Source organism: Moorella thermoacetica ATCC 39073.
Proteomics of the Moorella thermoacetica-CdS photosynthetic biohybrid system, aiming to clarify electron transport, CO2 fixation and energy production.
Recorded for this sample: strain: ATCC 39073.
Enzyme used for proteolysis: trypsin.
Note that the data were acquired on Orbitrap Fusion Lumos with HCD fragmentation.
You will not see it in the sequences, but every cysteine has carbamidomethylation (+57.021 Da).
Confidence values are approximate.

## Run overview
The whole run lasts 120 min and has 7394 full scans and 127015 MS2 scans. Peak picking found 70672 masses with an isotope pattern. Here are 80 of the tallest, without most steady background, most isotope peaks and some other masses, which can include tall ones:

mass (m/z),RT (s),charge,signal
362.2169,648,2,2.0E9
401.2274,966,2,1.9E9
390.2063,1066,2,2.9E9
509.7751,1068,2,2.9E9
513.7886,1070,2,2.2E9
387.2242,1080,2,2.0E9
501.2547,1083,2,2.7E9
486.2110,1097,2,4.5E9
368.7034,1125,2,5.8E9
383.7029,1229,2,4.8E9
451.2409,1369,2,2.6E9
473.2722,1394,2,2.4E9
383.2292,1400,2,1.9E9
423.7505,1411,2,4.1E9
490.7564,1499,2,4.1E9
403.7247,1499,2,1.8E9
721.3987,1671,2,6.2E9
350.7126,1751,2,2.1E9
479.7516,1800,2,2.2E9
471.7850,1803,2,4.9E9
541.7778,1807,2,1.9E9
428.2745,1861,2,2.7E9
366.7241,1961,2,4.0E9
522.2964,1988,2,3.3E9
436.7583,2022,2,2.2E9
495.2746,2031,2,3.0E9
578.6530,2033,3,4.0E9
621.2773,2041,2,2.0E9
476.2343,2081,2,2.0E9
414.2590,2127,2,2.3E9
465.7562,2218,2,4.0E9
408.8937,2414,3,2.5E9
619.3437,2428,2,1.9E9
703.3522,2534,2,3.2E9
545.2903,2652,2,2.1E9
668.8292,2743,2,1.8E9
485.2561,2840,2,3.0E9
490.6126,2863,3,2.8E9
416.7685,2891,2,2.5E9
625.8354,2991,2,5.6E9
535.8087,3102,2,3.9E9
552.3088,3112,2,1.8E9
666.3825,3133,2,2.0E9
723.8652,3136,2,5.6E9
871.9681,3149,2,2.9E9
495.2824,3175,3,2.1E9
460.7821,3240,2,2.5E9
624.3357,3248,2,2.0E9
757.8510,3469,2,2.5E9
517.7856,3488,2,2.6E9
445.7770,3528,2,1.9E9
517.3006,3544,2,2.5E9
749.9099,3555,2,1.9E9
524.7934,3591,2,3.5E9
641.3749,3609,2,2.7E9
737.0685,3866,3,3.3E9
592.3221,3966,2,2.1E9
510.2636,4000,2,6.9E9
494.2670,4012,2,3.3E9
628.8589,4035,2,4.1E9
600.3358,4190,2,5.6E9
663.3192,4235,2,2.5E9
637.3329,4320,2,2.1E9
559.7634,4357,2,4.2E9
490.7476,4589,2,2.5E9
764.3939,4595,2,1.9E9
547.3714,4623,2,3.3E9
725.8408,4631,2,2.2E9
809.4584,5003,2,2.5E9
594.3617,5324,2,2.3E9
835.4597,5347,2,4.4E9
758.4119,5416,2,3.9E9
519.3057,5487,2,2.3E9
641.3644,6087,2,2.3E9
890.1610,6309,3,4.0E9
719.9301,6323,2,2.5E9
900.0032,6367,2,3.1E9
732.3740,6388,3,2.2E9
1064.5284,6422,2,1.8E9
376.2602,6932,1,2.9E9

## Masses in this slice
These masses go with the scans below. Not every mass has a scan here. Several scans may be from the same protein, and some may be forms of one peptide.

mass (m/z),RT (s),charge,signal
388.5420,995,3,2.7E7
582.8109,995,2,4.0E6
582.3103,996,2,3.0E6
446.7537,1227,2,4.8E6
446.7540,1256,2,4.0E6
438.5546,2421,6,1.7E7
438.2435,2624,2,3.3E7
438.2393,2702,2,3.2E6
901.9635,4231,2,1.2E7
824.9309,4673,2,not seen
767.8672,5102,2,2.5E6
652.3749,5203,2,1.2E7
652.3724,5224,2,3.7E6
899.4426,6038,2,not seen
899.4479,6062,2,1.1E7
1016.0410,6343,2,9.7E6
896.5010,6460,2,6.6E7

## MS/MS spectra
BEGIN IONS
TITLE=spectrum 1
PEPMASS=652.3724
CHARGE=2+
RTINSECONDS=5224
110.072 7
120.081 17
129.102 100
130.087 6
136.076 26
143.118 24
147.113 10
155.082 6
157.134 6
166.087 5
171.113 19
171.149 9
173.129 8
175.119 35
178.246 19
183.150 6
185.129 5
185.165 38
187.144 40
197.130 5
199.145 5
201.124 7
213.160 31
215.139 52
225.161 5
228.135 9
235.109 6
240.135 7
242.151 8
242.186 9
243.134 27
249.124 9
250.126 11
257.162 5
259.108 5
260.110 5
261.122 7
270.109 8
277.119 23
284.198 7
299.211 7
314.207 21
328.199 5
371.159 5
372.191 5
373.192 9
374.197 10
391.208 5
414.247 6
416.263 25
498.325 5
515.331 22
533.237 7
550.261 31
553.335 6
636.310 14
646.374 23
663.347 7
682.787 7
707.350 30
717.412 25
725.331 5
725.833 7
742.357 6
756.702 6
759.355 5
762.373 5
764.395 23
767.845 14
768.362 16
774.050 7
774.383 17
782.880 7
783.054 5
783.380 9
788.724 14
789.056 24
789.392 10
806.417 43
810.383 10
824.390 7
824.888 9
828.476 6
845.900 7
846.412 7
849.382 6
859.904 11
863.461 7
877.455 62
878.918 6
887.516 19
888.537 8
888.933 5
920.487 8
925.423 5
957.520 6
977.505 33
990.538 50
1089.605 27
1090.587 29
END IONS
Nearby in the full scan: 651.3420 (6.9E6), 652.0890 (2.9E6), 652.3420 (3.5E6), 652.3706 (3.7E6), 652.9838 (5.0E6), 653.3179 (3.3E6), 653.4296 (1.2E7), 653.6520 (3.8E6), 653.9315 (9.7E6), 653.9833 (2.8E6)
Assigned peaks: [(120.08, "imm(F)"), (175.12, "y1"), (187.14, "a2"), (197.13, "b2-H2O"), (215.14, "b2"), (242.15, "int. AVA"), (284.20, "int. VLA"), (314.21, "b3"), (498.33, "b5"), (636.31, "y5"), (707.35, "y6"), (789.39, "y7-NH3"), (806.42, "y7"), (877.46, "y8"), (990.54, "y9"), (1089.61, "y10")]
Likeliest peptide: TLVLAVANEFAR, probability 0.99
Source protein: Chromosomal replication initiator protein DnaA (dnaA, Q2RMJ7)

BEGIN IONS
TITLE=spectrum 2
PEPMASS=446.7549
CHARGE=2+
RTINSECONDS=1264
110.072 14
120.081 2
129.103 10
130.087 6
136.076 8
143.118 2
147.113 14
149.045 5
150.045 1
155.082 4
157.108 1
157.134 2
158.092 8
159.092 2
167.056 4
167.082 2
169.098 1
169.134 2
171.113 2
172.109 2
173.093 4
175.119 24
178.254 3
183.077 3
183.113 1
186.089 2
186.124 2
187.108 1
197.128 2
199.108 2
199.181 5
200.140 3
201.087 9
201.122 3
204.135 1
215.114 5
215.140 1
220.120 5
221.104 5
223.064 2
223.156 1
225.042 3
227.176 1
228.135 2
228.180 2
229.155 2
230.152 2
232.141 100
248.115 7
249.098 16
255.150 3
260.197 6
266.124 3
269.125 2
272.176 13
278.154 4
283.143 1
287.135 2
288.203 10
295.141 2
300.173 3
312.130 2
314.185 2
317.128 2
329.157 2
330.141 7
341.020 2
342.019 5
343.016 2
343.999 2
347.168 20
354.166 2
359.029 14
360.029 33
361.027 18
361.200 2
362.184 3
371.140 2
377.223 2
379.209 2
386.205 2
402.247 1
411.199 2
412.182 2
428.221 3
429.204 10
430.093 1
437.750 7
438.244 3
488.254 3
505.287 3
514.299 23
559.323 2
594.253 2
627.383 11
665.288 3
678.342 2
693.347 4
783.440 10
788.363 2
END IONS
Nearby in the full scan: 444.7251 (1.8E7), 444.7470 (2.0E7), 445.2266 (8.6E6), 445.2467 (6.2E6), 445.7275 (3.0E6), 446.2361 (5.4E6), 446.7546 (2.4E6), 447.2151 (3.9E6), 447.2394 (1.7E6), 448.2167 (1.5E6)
Assigned peaks: [(110.07, "imm(H)"), (157.11, "y1-H2O"), (158.09, "y1-NH3"), (175.12, "y1"), (248.12, "b2-H2O"), (249.10, "b2-NH3"), (266.12, "b2"), (288.20, "y2"), (361.20, "b3-H2O"), (362.18, "b3-NH3"), (379.21, "b3"), (437.75, "precursor-H2O(2+)"), (438.24, "precursor-NH3(2+)"), (514.30, "y4"), (627.38, "y5")]
Likeliest peptide: QHLPELR, probability 0.80
Source protein: Chromosomal replication initiator protein DnaA (dnaA, Q2RMJ7), if the peptide is right

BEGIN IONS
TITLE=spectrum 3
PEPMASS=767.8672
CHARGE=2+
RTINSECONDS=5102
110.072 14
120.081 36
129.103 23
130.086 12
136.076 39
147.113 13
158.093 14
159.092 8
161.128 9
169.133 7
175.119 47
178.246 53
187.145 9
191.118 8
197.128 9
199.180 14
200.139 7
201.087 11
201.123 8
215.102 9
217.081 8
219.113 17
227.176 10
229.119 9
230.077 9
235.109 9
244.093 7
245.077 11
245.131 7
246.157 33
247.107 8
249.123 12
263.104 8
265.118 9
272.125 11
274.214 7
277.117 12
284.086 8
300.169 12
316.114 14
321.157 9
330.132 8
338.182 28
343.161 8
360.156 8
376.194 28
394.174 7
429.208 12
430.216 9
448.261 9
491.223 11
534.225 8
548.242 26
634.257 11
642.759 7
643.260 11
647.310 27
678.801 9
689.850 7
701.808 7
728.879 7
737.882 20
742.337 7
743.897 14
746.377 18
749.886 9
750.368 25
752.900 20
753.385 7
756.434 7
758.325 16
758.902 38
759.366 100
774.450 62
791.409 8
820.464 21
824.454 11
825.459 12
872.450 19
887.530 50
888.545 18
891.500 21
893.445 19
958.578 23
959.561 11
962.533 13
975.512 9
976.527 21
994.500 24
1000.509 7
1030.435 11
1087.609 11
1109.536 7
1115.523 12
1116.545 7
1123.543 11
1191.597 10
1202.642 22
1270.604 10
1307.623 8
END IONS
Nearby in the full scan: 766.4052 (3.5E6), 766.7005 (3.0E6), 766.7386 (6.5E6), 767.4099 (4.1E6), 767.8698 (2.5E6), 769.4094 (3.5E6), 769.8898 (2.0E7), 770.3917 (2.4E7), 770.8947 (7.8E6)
Assigned peaks: [(120.08, "imm(F)"), (136.08, "imm(Y)"), (158.09, "y1-NH3"), (175.12, "y1"), (247.11, "b2-H2O"), (265.12, "b2"), (272.13, "int. VGN[Deamidated]"), (376.19, "y3"), (394.17, "b3-H2O"), (491.22, "y4"), (548.24, "y5"), (647.31, "y6"), (746.38, "y7"), (893.45, "y8"), (994.50, "y9"), (1123.54, "y10"), (1270.60, "y11")]
Likeliest peptide: YTFETFVVGN[Deamidated]SNR, probability 0.80; else YTFETFVVGNSN[Deamidated]R, probability 0.15
Source protein: Chromosomal replication initiator protein DnaA (dnaA, Q2RMJ7)

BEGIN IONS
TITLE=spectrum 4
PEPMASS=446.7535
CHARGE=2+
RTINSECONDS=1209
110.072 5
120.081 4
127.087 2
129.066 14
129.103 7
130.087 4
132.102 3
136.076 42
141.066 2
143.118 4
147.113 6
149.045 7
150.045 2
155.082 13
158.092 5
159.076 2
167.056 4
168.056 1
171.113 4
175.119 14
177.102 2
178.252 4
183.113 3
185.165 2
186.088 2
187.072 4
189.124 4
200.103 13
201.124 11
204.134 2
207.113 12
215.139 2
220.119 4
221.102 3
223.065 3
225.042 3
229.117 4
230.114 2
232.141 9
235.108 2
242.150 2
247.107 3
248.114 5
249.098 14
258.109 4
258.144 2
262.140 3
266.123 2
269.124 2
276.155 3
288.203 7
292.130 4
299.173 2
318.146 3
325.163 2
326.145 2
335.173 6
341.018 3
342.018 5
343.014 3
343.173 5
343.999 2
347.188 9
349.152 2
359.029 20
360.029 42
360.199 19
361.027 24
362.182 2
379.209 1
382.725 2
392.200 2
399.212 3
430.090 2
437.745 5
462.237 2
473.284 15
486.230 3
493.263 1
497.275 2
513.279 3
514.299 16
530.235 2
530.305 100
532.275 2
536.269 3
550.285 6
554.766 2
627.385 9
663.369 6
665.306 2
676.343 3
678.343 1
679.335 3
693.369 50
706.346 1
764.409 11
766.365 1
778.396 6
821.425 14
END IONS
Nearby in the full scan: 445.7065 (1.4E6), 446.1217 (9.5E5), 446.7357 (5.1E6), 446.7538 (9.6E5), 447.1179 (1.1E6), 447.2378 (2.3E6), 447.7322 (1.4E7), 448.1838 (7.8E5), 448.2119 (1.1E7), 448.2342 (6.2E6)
Assigned peaks: [(110.07, "imm(H)"), (158.09, "y1-NH3"), (175.12, "y1"), (248.11, "b2-H2O"), (249.10, "b2-NH3"), (266.12, "b2"), (288.20, "y2"), (362.18, "b3-NH3"), (379.21, "b3"), (382.73, "y6(2+)"), (437.75, "precursor-H2O(2+)"), (497.28, "y4-NH3"), (514.30, "y4"), (627.39, "y5")]
Likeliest peptide: QHLPELR, probability 0.90
Source protein: Chromosomal replication initiator protein DnaA (dnaA, Q2RMJ7)
Probable second peptide in the scan: AGAYGIQGR (2+, m/z 446.73): b2 129.07, b3 200.10, y2 232.14, y3 360.20, y4 473.28, y5 530.31, y6 693.37, y7 764.41, y8 821.43

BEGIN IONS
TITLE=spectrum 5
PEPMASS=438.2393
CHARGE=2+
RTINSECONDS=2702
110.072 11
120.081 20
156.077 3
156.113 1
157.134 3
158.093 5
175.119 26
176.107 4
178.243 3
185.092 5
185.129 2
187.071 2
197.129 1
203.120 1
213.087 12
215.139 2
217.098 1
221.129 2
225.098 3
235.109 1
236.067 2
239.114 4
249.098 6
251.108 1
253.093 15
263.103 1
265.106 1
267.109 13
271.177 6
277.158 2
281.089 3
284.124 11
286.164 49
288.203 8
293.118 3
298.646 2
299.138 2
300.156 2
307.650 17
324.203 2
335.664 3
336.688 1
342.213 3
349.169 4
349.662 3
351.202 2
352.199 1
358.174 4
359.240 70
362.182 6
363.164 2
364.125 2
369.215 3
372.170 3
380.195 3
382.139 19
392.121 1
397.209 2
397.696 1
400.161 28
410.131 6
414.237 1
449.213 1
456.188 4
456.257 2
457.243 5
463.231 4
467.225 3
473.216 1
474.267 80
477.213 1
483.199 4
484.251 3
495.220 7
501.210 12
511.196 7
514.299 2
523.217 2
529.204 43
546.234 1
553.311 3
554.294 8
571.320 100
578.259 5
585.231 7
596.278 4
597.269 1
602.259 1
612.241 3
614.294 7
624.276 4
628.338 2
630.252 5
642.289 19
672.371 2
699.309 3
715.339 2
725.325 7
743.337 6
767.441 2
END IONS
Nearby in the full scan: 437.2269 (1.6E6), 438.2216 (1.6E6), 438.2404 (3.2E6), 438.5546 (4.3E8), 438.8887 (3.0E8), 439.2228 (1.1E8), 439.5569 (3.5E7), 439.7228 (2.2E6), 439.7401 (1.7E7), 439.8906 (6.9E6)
Compared with scan 4, the neutral mass is about 17.03 Da lighter. Shared peaks include scan 4's y1, y2 and y4. Moved by the same mass: scan 4's b2 to 249.10, b3 to 362.18.
Assigned peaks: [(110.07, "imm(H)"), (158.09, "y1-NH3"), (175.12, "y1"), (249.10, "b2"), (271.18, "y2-NH3"), (288.20, "y2"), (362.18, "b3"), (514.30, "y4")]
Likeliest peptide: [Gln->pyro-Glu]-QHLPELR, probability 0.85
Source protein: Chromosomal replication initiator protein DnaA (dnaA, Q2RMJ7)
Probable second peptide in the scan: FDHELTPDALR (3+, m/z 438.55): b2 263.10, y3 359.24, b3 400.16, y4 474.27, b4 529.20, y5 571.32, b5 642.29, y6 672.37, b6 743.34

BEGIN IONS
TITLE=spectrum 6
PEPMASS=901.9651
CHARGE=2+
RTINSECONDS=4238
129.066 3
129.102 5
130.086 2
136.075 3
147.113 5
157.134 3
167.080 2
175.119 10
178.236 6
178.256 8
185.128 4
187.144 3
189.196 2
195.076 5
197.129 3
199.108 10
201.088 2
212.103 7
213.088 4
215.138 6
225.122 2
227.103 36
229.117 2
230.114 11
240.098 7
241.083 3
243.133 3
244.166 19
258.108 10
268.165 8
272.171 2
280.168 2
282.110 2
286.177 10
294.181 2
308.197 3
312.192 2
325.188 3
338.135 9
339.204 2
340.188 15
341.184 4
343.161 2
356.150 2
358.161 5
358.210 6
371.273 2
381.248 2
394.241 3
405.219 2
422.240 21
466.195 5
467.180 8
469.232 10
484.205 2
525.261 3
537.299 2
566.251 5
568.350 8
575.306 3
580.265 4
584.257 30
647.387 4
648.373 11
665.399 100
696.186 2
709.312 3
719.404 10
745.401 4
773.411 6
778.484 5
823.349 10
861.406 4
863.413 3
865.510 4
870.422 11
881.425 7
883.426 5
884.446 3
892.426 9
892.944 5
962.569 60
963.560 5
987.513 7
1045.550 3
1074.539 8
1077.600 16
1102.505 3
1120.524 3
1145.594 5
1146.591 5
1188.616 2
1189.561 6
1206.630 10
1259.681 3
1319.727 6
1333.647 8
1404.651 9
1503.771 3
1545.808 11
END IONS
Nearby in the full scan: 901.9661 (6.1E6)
Assigned peaks: [(129.10, "y1-H2O"), (130.09, "y1-NH3"), (147.11, "y1"), (199.11, "int. EP-CO"), (212.10, "int. NP"), (213.09, "int. DP"), (215.14, "int. EL-CO"), (225.12, "int. EL-H2O"), (227.10, "int. EP"), (230.11, "a2"), (240.10, "b2-H2O"), (241.08, "b2-NH3"), (243.13, "int. EL"), (244.17, "y2"), (258.11, "b2"), (308.20, "int. LPP"), (325.19, "int. PLN"), (338.14, "b3-NH3"), (340.19, "int. PEL"), (341.18, "y3-NH3"), (358.16, "int. LED"), (358.21, "y3"), (422.24, "int. PPLN"), (466.20, "b4-H2O"), (467.18, "b4-NH3"), (469.23, "int. EPEL"), (484.21, "b4"), (568.35, "y5"), (580.27, "b5-NH3"), (584.26, "int. PELED"), (648.37, "y6-NH3"), (665.40, "y6"), (709.31, "b6-NH3"), (773.41, "y14(2+)"), (778.48, "y7"), (823.35, "b7-H2O"), (865.51, "y8"), (892.94, "precursor-H2O(2+)"), (962.57, "y9"), (1077.60, "y10"), (1120.52, "b10-H2O"), (1188.62, "y11-H2O"), (1206.63, "y11"), (1319.73, "y12"), (1545.81, "y14")]
Likeliest peptide: QEPELEDPSLPPLNPK, probability 0.99
Source protein: Chromosomal replication initiator protein DnaA (dnaA, Q2RMJ7)
Probable second peptide in the scan: ALTIAGSDSGGGAGIEADLK (2+, m/z 901.96): b2 185.13, b3 286.18, y5 575.31, y11 987.51, y12 1074.54

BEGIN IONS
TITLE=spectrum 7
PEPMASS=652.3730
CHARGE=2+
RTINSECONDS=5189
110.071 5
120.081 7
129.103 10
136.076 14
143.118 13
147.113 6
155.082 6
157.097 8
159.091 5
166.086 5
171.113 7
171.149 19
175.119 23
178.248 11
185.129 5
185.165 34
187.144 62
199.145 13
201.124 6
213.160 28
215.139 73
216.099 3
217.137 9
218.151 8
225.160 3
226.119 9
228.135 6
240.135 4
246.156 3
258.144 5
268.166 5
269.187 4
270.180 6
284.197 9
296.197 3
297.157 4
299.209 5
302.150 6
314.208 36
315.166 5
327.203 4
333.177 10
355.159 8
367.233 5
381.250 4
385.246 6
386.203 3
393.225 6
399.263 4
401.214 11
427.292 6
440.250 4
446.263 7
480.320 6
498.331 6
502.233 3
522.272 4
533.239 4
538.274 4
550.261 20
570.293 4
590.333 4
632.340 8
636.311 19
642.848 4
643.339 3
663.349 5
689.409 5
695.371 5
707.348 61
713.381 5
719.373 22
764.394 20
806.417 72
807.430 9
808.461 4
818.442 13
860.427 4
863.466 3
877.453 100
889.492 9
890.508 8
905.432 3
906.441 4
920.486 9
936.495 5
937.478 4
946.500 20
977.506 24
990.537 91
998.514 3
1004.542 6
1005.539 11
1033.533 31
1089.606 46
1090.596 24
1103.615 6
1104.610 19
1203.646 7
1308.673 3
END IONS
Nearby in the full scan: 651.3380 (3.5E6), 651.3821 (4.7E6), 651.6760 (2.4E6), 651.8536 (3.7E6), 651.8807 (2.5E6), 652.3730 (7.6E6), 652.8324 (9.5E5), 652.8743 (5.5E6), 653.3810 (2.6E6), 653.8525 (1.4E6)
The same precursor as scan 1. The peaks in common include that scan's b5, y1, y5, y6, y7, y8, y9 and y10.
Assigned peaks: [(120.08, "imm(F)"), (143.12, "int. AV-CO"), (171.11, "int. AV"), (175.12, "y1"), (185.13, "int. LA"), (185.17, "int. LV-CO"), (187.14, "a2"), (213.16, "int. LV"), (215.14, "b2"), (246.16, "y2"), (284.20, "int. VLA"), (296.20, "b3-H2O"), (314.21, "b3"), (393.23, "y3"), (427.29, "b4"), (480.32, "b5-H2O"), (498.33, "b5"), (522.27, "y4"), (636.31, "y5"), (707.35, "y6"), (806.42, "y7"), (860.43, "y8-NH3"), (877.45, "y8"), (990.54, "y9"), (1089.61, "y10")]
Likeliest peptide: TLVLAVANEFAR, probability 0.99
Source protein: Chromosomal replication initiator protein DnaA (dnaA, Q2RMJ7)

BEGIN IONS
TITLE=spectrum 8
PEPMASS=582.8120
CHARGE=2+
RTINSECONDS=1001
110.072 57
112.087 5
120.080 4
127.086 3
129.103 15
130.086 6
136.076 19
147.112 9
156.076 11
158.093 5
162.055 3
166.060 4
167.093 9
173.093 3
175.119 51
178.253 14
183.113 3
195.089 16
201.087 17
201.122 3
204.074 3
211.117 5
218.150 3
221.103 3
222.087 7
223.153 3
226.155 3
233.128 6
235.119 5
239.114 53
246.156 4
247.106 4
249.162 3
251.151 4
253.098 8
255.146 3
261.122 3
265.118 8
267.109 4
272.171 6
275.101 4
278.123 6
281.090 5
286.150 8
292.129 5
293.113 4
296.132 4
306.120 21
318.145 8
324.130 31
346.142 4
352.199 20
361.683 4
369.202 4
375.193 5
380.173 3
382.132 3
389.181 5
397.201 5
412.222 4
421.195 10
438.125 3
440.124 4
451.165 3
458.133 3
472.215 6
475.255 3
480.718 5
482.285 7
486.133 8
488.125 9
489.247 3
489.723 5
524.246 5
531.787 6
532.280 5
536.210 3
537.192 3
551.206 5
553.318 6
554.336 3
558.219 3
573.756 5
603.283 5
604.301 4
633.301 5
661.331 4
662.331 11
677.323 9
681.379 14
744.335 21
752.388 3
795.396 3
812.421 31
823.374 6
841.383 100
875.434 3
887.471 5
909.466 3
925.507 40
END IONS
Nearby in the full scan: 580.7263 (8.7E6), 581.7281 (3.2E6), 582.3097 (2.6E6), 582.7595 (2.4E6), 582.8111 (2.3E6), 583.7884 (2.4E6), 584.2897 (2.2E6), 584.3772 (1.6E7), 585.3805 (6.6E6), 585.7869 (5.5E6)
Assigned peaks: [(110.07, "imm(H)"), (112.09, "imm(R-NH3)"), (158.09, "y1-NH3"), (175.12, "y1"), (211.12, "a2"), (221.10, "b2-H2O"), (239.11, "b2"), (352.20, "b3"), (369.20, "y3"), (482.29, "y4"), (531.79, "y9(2+)"), (553.32, "y5"), (681.38, "y6"), (795.40, "y7-NH3"), (812.42, "y7"), (925.51, "y8")]
Likeliest peptide: THLMQAIGHR with an M+1 precursor, probability 0.99
Source protein: Chromosomal replication initiator protein DnaA (dnaA, Q2RMJ7)

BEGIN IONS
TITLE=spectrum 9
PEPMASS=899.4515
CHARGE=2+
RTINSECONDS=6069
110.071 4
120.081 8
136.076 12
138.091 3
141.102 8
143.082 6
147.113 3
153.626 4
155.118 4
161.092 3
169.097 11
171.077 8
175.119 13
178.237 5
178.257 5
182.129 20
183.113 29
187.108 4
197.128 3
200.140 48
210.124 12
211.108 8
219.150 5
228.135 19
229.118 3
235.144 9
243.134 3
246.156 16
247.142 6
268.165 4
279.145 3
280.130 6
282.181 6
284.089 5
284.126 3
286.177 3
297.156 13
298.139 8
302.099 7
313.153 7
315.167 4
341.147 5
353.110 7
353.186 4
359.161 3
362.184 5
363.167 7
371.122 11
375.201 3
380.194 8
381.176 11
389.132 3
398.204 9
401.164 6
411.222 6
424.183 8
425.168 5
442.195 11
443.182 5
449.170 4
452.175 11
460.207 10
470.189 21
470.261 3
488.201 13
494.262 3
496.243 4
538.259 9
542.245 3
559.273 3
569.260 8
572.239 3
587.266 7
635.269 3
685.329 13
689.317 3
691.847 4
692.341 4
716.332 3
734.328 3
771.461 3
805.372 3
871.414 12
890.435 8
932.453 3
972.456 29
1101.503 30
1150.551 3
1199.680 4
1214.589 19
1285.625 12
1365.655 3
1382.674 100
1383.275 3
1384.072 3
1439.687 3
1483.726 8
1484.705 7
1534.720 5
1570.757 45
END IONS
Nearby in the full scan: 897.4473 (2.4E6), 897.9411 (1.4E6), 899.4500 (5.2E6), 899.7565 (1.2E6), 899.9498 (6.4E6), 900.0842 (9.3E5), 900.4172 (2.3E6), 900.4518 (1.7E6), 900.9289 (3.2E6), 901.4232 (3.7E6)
Assigned peaks: [(120.08, "imm(F)"), (136.08, "imm(Y)"), (141.10, "int. PA-CO"), (169.10, "int. PA"), (175.12, "y1"), (187.11, "int. VS"), (200.14, "a2"), (210.12, "b2-H2O"), (211.11, "b2-NH3"), (228.14, "b2"), (243.13, "int. LE"), (246.16, "y2"), (282.18, "int. PAL"), (297.16, "b3-H2O"), (298.14, "b3-NH3"), (315.17, "b3"), (375.20, "y3"), (398.20, "b4-H2O"), (411.22, "int. PALE"), (496.24, "b5-NH3"), (538.26, "y4"), (542.25, "y8-H2O(2+)"), (685.33, "y5"), (691.85, "y11(2+)"), (871.41, "y6"), (890.44, "precursor-H2O(2+)"), (972.46, "y7"), (1101.50, "y8"), (1214.59, "y9"), (1285.63, "y10"), (1365.66, "y11-NH3"), (1382.67, "y11"), (1483.73, "y12"), (1534.72, "b13-H2O"), (1570.76, "y13")]
Likeliest peptide: QVSTPALETWFYEAR, probability 0.90
Source protein: Chromosomal replication initiator protein DnaA (dnaA, Q2RMJ7)

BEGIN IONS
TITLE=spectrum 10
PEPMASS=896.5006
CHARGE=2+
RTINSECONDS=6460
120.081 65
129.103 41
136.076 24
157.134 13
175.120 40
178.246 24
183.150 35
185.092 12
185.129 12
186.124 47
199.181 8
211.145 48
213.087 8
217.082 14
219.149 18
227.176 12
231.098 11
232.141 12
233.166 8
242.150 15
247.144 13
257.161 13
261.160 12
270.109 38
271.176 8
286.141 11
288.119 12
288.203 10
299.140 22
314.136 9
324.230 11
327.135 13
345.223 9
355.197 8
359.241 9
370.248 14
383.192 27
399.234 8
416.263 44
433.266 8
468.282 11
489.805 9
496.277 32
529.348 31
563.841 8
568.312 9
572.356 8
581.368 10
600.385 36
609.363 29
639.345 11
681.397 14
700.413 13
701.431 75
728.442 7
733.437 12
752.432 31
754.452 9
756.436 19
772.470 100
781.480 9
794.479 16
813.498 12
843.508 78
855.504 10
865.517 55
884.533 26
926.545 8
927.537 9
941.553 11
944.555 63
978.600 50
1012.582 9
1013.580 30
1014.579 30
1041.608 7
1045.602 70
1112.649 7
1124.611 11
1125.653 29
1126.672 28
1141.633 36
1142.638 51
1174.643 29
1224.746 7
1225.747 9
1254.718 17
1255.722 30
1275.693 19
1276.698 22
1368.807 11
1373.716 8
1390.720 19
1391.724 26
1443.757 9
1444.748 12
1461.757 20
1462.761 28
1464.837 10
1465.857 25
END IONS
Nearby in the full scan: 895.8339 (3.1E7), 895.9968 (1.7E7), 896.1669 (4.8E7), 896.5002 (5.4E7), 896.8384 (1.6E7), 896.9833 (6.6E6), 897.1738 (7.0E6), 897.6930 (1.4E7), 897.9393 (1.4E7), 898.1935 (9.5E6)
Assigned peaks: [(136.08, "imm(Y)"), (175.12, "y1"), (232.14, "y2"), (299.14, "a2"), (327.14, "b2"), (345.22, "y3"), (572.36, "y5"), (700.41, "y6"), (813.50, "y7"), (884.53, "y8"), (1013.58, "y9"), (1014.58, "y9 isotope"), (1124.61, "y10-NH3"), (1141.63, "y10"), (1142.64, "y10 isotope"), (1254.72, "y11"), (1255.72, "y11 isotope")]
Likeliest peptide: YYPLIQEALQQVLGR with an M+1 precursor, probability 0.90
Source protein: Chromosomal replication initiator protein DnaA (dnaA, Q2RMJ7)

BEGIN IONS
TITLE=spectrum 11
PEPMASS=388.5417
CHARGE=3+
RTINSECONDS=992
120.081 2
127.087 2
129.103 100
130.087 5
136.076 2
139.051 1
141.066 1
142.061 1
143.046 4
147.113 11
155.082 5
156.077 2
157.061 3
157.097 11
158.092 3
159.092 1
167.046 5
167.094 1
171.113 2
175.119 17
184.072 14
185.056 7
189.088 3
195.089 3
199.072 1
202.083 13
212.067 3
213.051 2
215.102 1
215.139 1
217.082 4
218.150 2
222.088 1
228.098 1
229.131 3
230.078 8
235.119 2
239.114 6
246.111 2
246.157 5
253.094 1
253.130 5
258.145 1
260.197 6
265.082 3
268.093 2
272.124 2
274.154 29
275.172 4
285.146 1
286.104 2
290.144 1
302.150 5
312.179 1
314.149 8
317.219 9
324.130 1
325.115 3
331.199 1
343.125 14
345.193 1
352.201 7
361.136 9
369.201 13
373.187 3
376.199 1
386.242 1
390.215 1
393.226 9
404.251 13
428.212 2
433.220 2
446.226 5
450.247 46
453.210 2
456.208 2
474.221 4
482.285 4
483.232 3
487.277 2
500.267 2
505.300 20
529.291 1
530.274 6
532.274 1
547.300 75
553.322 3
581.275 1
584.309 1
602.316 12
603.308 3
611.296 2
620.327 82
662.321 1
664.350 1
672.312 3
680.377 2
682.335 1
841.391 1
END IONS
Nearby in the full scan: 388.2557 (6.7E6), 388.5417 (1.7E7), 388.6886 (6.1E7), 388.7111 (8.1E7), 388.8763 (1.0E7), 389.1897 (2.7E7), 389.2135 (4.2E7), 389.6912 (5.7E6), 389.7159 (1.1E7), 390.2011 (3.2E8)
Assigned peaks: [(158.09, "y1-NH3"), (175.12, "y1"), (239.11, "b2"), (312.18, "y2"), (352.20, "b3"), (369.20, "y3"), (482.29, "y4"), (553.32, "y5"), (611.30, "b5"), (664.35, "y6-NH3"), (682.34, "b6")]
Likeliest peptide: THLMQAIGHR, probability 0.90
Source protein: Chromosomal replication initiator protein DnaA (dnaA, Q2RMJ7)
Probable second peptide in the scan: GVDTSGLK (2+, m/z 388.71): y1 147.11, b2 157.10, y2 260.20, b3 272.12, y3 317.22, y4 404.25, y5 505.30, y6 620.33

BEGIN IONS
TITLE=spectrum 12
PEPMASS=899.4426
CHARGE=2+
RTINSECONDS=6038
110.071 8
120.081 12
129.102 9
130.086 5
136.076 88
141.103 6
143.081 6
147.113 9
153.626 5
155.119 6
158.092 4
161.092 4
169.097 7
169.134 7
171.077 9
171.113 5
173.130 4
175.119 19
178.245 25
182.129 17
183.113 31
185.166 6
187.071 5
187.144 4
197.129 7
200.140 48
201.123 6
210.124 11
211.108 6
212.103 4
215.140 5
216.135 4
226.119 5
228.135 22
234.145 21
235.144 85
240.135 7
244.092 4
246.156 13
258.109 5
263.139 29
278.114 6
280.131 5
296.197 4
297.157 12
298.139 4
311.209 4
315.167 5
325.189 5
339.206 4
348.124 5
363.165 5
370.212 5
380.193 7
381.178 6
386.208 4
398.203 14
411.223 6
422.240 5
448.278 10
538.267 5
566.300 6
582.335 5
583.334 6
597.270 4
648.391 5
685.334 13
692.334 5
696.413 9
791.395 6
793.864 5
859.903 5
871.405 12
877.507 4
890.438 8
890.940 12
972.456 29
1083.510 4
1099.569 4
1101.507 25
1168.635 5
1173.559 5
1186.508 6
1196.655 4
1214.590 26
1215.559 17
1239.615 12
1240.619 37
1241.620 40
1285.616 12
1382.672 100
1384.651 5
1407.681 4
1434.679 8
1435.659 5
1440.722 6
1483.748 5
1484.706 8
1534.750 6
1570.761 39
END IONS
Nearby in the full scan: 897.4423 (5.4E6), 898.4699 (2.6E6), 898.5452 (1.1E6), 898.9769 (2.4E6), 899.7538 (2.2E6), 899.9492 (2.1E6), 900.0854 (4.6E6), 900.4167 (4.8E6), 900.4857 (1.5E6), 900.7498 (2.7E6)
The same precursor as scan 9. Recurring here: that scan's y6, y7, y8, y9, y10, y11, y12 and y13.
Assigned peaks: [(120.08, "imm(F)"), (136.08, "imm(Y)"), (141.10, "int. PA-CO"), (158.09, "y1-NH3"), (169.10, "int. PA"), (175.12, "y1"), (200.14, "a2"), (210.12, "b2-H2O"), (211.11, "b2-NH3"), (228.14, "b2"), (246.16, "y2"), (297.16, "b3-H2O"), (298.14, "b3-NH3"), (315.17, "b3"), (398.20, "b4-H2O"), (411.22, "int. PALE"), (538.27, "y4"), (566.30, "b6-H2O"), (685.33, "y5"), (871.41, "y6"), (890.44, "precursor-H2O(2+)"), (890.94, "precursor-NH3(2+)"), (972.46, "y7"), (1083.51, "y8-H2O"), (1101.51, "y8"), (1214.59, "y9"), (1285.62, "y10"), (1382.67, "y11"), (1483.75, "y12"), (1534.75, "b13-H2O"), (1570.76, "y13")]
Likeliest peptide: QVSTPALETWFYEAR, probability 0.99
Source protein: Chromosomal replication initiator protein DnaA (dnaA, Q2RMJ7)

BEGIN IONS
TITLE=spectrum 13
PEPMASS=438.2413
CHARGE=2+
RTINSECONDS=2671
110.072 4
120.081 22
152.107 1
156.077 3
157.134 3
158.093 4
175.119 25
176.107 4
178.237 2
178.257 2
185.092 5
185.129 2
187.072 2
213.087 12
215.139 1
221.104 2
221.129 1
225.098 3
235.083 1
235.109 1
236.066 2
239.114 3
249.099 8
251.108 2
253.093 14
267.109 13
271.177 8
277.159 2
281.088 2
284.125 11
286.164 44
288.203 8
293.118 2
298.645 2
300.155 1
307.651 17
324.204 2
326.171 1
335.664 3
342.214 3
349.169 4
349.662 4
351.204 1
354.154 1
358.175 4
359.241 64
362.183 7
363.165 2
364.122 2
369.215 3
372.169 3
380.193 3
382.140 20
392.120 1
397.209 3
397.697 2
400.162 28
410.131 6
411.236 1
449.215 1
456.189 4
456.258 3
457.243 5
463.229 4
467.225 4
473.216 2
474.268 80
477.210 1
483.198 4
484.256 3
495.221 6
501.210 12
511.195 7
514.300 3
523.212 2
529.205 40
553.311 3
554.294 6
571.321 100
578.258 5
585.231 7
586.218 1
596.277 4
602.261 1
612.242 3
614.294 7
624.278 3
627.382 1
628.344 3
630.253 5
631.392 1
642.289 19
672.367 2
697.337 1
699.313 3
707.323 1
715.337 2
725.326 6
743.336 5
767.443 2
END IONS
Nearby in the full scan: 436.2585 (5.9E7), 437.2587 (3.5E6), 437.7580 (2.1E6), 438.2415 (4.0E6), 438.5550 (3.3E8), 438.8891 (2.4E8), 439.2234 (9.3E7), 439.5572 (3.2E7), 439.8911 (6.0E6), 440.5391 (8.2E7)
Same precursor as scan 5. Shared peaks include scan 5's b2, b3, y1, y2 and y4.
Assigned peaks: [(110.07, "imm(H)"), (158.09, "y1-NH3"), (175.12, "y1"), (221.10, "a2"), (249.10, "b2"), (271.18, "y2-NH3"), (288.20, "y2"), (362.18, "b3"), (514.30, "y4"), (627.38, "y5")]
Likeliest peptide: [Gln->pyro-Glu]-QHLPELR, probability 0.90
Source protein: Chromosomal replication initiator protein DnaA (dnaA, Q2RMJ7)
Probable second peptide in the scan: FDHELTPDALR (3+, m/z 438.55): y3 359.24, b3 400.16, y4 474.27, b4 529.21, y5 571.32, b5 642.29, y6 672.37, b6 743.34

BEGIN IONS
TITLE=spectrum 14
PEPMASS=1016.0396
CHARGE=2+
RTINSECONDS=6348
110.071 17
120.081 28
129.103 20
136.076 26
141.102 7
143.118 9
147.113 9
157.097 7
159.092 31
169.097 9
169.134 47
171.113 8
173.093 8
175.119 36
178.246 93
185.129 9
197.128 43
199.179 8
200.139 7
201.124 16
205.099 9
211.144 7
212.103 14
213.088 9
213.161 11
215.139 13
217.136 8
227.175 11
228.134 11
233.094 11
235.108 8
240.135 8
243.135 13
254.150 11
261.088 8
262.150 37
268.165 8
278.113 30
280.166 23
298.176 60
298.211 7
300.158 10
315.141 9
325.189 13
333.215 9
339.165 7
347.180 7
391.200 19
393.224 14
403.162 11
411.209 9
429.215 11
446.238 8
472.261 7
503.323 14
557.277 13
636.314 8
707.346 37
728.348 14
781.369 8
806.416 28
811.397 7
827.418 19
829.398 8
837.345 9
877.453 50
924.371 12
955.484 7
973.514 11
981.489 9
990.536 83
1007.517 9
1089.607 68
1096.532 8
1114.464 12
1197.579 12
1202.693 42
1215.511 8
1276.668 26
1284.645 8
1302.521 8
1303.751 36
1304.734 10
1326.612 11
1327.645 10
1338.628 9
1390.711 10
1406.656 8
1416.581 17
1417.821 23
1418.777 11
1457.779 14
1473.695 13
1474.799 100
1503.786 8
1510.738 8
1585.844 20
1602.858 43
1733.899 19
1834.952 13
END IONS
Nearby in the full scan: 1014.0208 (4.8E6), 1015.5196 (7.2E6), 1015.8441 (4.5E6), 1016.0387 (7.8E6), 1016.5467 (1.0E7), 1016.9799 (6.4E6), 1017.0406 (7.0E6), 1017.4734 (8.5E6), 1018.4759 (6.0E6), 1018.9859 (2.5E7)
Relative to scan 7, this peptide measures about 727.33 Da heavier. The peaks in common include that scan's y1, y3, y5, y6, y7, y8, y9 and y10.
Assigned peaks: [(120.08, "imm(F)"), (143.12, "int. AV-CO"), (169.13, "a2"), (171.11, "int. AV"), (175.12, "y1"), (185.13, "int. LA"), (197.13, "b2"), (201.12, "int. VT"), (205.10, "int. TM-CO"), (213.16, "int. LV"), (215.14, "int. TL"), (233.09, "int. TM"), (280.17, "b3-H2O"), (298.18, "b3"), (393.22, "y3"), (411.21, "b4-H2O"), (429.22, "b4"), (557.28, "b5"), (636.31, "y5"), (707.35, "y6"), (728.35, "b7"), (806.42, "y7"), (829.40, "b8"), (877.45, "y8"), (973.51, "y9-NH3"), (990.54, "y9"), (1007.52, "precursor-NH3(2+)"), (1089.61, "y10"), (1202.69, "y11"), (1303.75, "y12"), (1457.78, "y14-NH3"), (1474.80, "y14"), (1585.84, "y15-NH3"), (1602.86, "y15"), (1733.90, "y16"), (1834.95, "y17")]
Likeliest peptide: PVTMQGNTLVLAVANEFAR, probability 0.99
Source protein: Chromosomal replication initiator protein DnaA (dnaA, Q2RMJ7)

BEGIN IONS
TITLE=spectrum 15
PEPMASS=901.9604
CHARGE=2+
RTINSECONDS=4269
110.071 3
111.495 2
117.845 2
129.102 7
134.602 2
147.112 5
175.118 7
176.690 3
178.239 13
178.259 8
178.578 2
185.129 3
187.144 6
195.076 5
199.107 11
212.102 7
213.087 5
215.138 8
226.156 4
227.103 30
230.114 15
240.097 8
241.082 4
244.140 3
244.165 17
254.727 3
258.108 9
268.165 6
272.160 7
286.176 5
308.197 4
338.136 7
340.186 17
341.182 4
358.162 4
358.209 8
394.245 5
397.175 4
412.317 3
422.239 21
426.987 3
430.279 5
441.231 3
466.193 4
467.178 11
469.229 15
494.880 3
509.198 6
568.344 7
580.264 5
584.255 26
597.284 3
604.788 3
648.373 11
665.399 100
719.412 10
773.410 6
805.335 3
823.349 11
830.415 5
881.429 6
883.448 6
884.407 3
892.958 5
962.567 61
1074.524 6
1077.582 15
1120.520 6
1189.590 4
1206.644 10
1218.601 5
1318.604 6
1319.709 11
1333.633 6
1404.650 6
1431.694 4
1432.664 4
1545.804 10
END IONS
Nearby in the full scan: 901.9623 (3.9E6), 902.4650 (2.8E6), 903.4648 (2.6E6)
Same precursor as scan 6. Shared peaks include scan 6's y5, y6, y9, y10, y11, y12, y14 and y14(2+).
Assigned peaks: [(129.10, "y1-H2O"), (147.11, "y1"), (199.11, "int. EP-CO"), (212.10, "int. NP"), (213.09, "int. DP"), (226.16, "y2-H2O"), (227.10, "int. EP"), (230.11, "a2"), (240.10, "b2-H2O"), (241.08, "b2-NH3"), (244.17, "y2"), (258.11, "b2"), (308.20, "int. LPP"), (338.14, "b3-NH3"), (340.19, "int. PEL"), (341.18, "y3-NH3"), (358.16, "int. LED"), (358.21, "y3"), (422.24, "int. PPLN"), (466.19, "b4-H2O"), (467.18, "b4-NH3"), (469.23, "int. EPEL"), (568.34, "y5"), (580.26, "b5-NH3"), (584.26, "int. PELED"), (597.28, "b5"), (648.37, "y6-NH3"), (665.40, "y6"), (773.41, "y14(2+)"), (823.35, "b7-H2O"), (892.96, "precursor-H2O(2+)"), (962.57, "y9"), (1077.58, "y10"), (1120.52, "b10-H2O"), (1189.59, "y11-NH3"), (1206.64, "y11"), (1319.71, "y12"), (1545.80, "y14")]
Likeliest peptide: QEPELEDPSLPPLNPK, probability 0.99
Source protein: Chromosomal replication initiator protein DnaA (dnaA, Q2RMJ7)

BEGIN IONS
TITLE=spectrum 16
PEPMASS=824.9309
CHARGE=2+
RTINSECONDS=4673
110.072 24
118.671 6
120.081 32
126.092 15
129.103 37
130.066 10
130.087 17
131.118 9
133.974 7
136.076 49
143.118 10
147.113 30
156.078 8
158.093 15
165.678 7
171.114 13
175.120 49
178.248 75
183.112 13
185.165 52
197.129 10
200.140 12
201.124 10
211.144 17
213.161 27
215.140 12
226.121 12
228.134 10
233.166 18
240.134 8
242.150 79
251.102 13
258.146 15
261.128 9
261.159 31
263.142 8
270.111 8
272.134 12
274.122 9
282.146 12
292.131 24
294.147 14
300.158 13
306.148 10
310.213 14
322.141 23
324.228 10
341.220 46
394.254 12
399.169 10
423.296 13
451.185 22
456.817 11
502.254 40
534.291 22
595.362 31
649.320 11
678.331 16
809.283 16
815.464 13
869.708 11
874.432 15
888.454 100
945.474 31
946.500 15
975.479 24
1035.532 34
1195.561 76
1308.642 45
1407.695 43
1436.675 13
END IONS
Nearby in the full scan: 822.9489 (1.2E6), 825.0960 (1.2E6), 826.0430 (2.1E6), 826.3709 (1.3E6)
Assigned peaks: [(120.08, "imm(F)"), (158.09, "y1-NH3"), (175.12, "y1"), (242.15, "b2"), (341.22, "b3"), (888.45, "y8"), (1035.53, "y9"), (1195.56, "y10"), (1308.64, "y11"), (1407.70, "y12")]
Likeliest peptide: IQVICFPLSSSNQR, probability 0.90
Source protein: Chromosomal replication initiator protein DnaA (dnaA, Q2RMJ7)

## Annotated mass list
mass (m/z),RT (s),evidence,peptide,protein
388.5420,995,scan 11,THLMQAIGHR,dnaA
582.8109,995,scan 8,THLMQAIGHR with an M+1 precursor,dnaA
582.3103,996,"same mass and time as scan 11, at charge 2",THLMQAIGHR,dnaA
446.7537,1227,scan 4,QHLPELR,dnaA
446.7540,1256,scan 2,QHLPELR (uncertain),"dnaA, if the peptide is right"
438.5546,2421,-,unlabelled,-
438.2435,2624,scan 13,[Gln->pyro-Glu]-QHLPELR,dnaA
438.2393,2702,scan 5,[Gln->pyro-Glu]-QHLPELR,dnaA
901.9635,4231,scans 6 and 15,QEPELEDPSLPPLNPK,dnaA
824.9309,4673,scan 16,IQVICFPLSSSNQR,dnaA
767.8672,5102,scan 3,YTFETFVVGN[Deamidated]SNR (site uncertain),dnaA
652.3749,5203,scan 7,TLVLAVANEFAR,dnaA
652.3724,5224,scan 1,TLVLAVANEFAR,dnaA
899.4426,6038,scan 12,QVSTPALETWFYEAR,dnaA
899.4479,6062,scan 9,QVSTPALETWFYEAR,dnaA
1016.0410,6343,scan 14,PVTMQGNTLVLAVANEFAR,dnaA
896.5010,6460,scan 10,YYPLIQEALQQVLGR with an M+1 precursor,dnaA

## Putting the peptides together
- Scans 1, 3, 4, 5, 6, 7, 8, 9, 10, 11, 12, 13, 14, 15 and 16: 9 peptides of Chromosomal replication initiator protein DnaA (dnaA, Q2RMJ7). These scans cover residues 20-53, 60-74, 79-121, 152-161 and 164-170 of its 442 residues. Scan 2 may belong here too.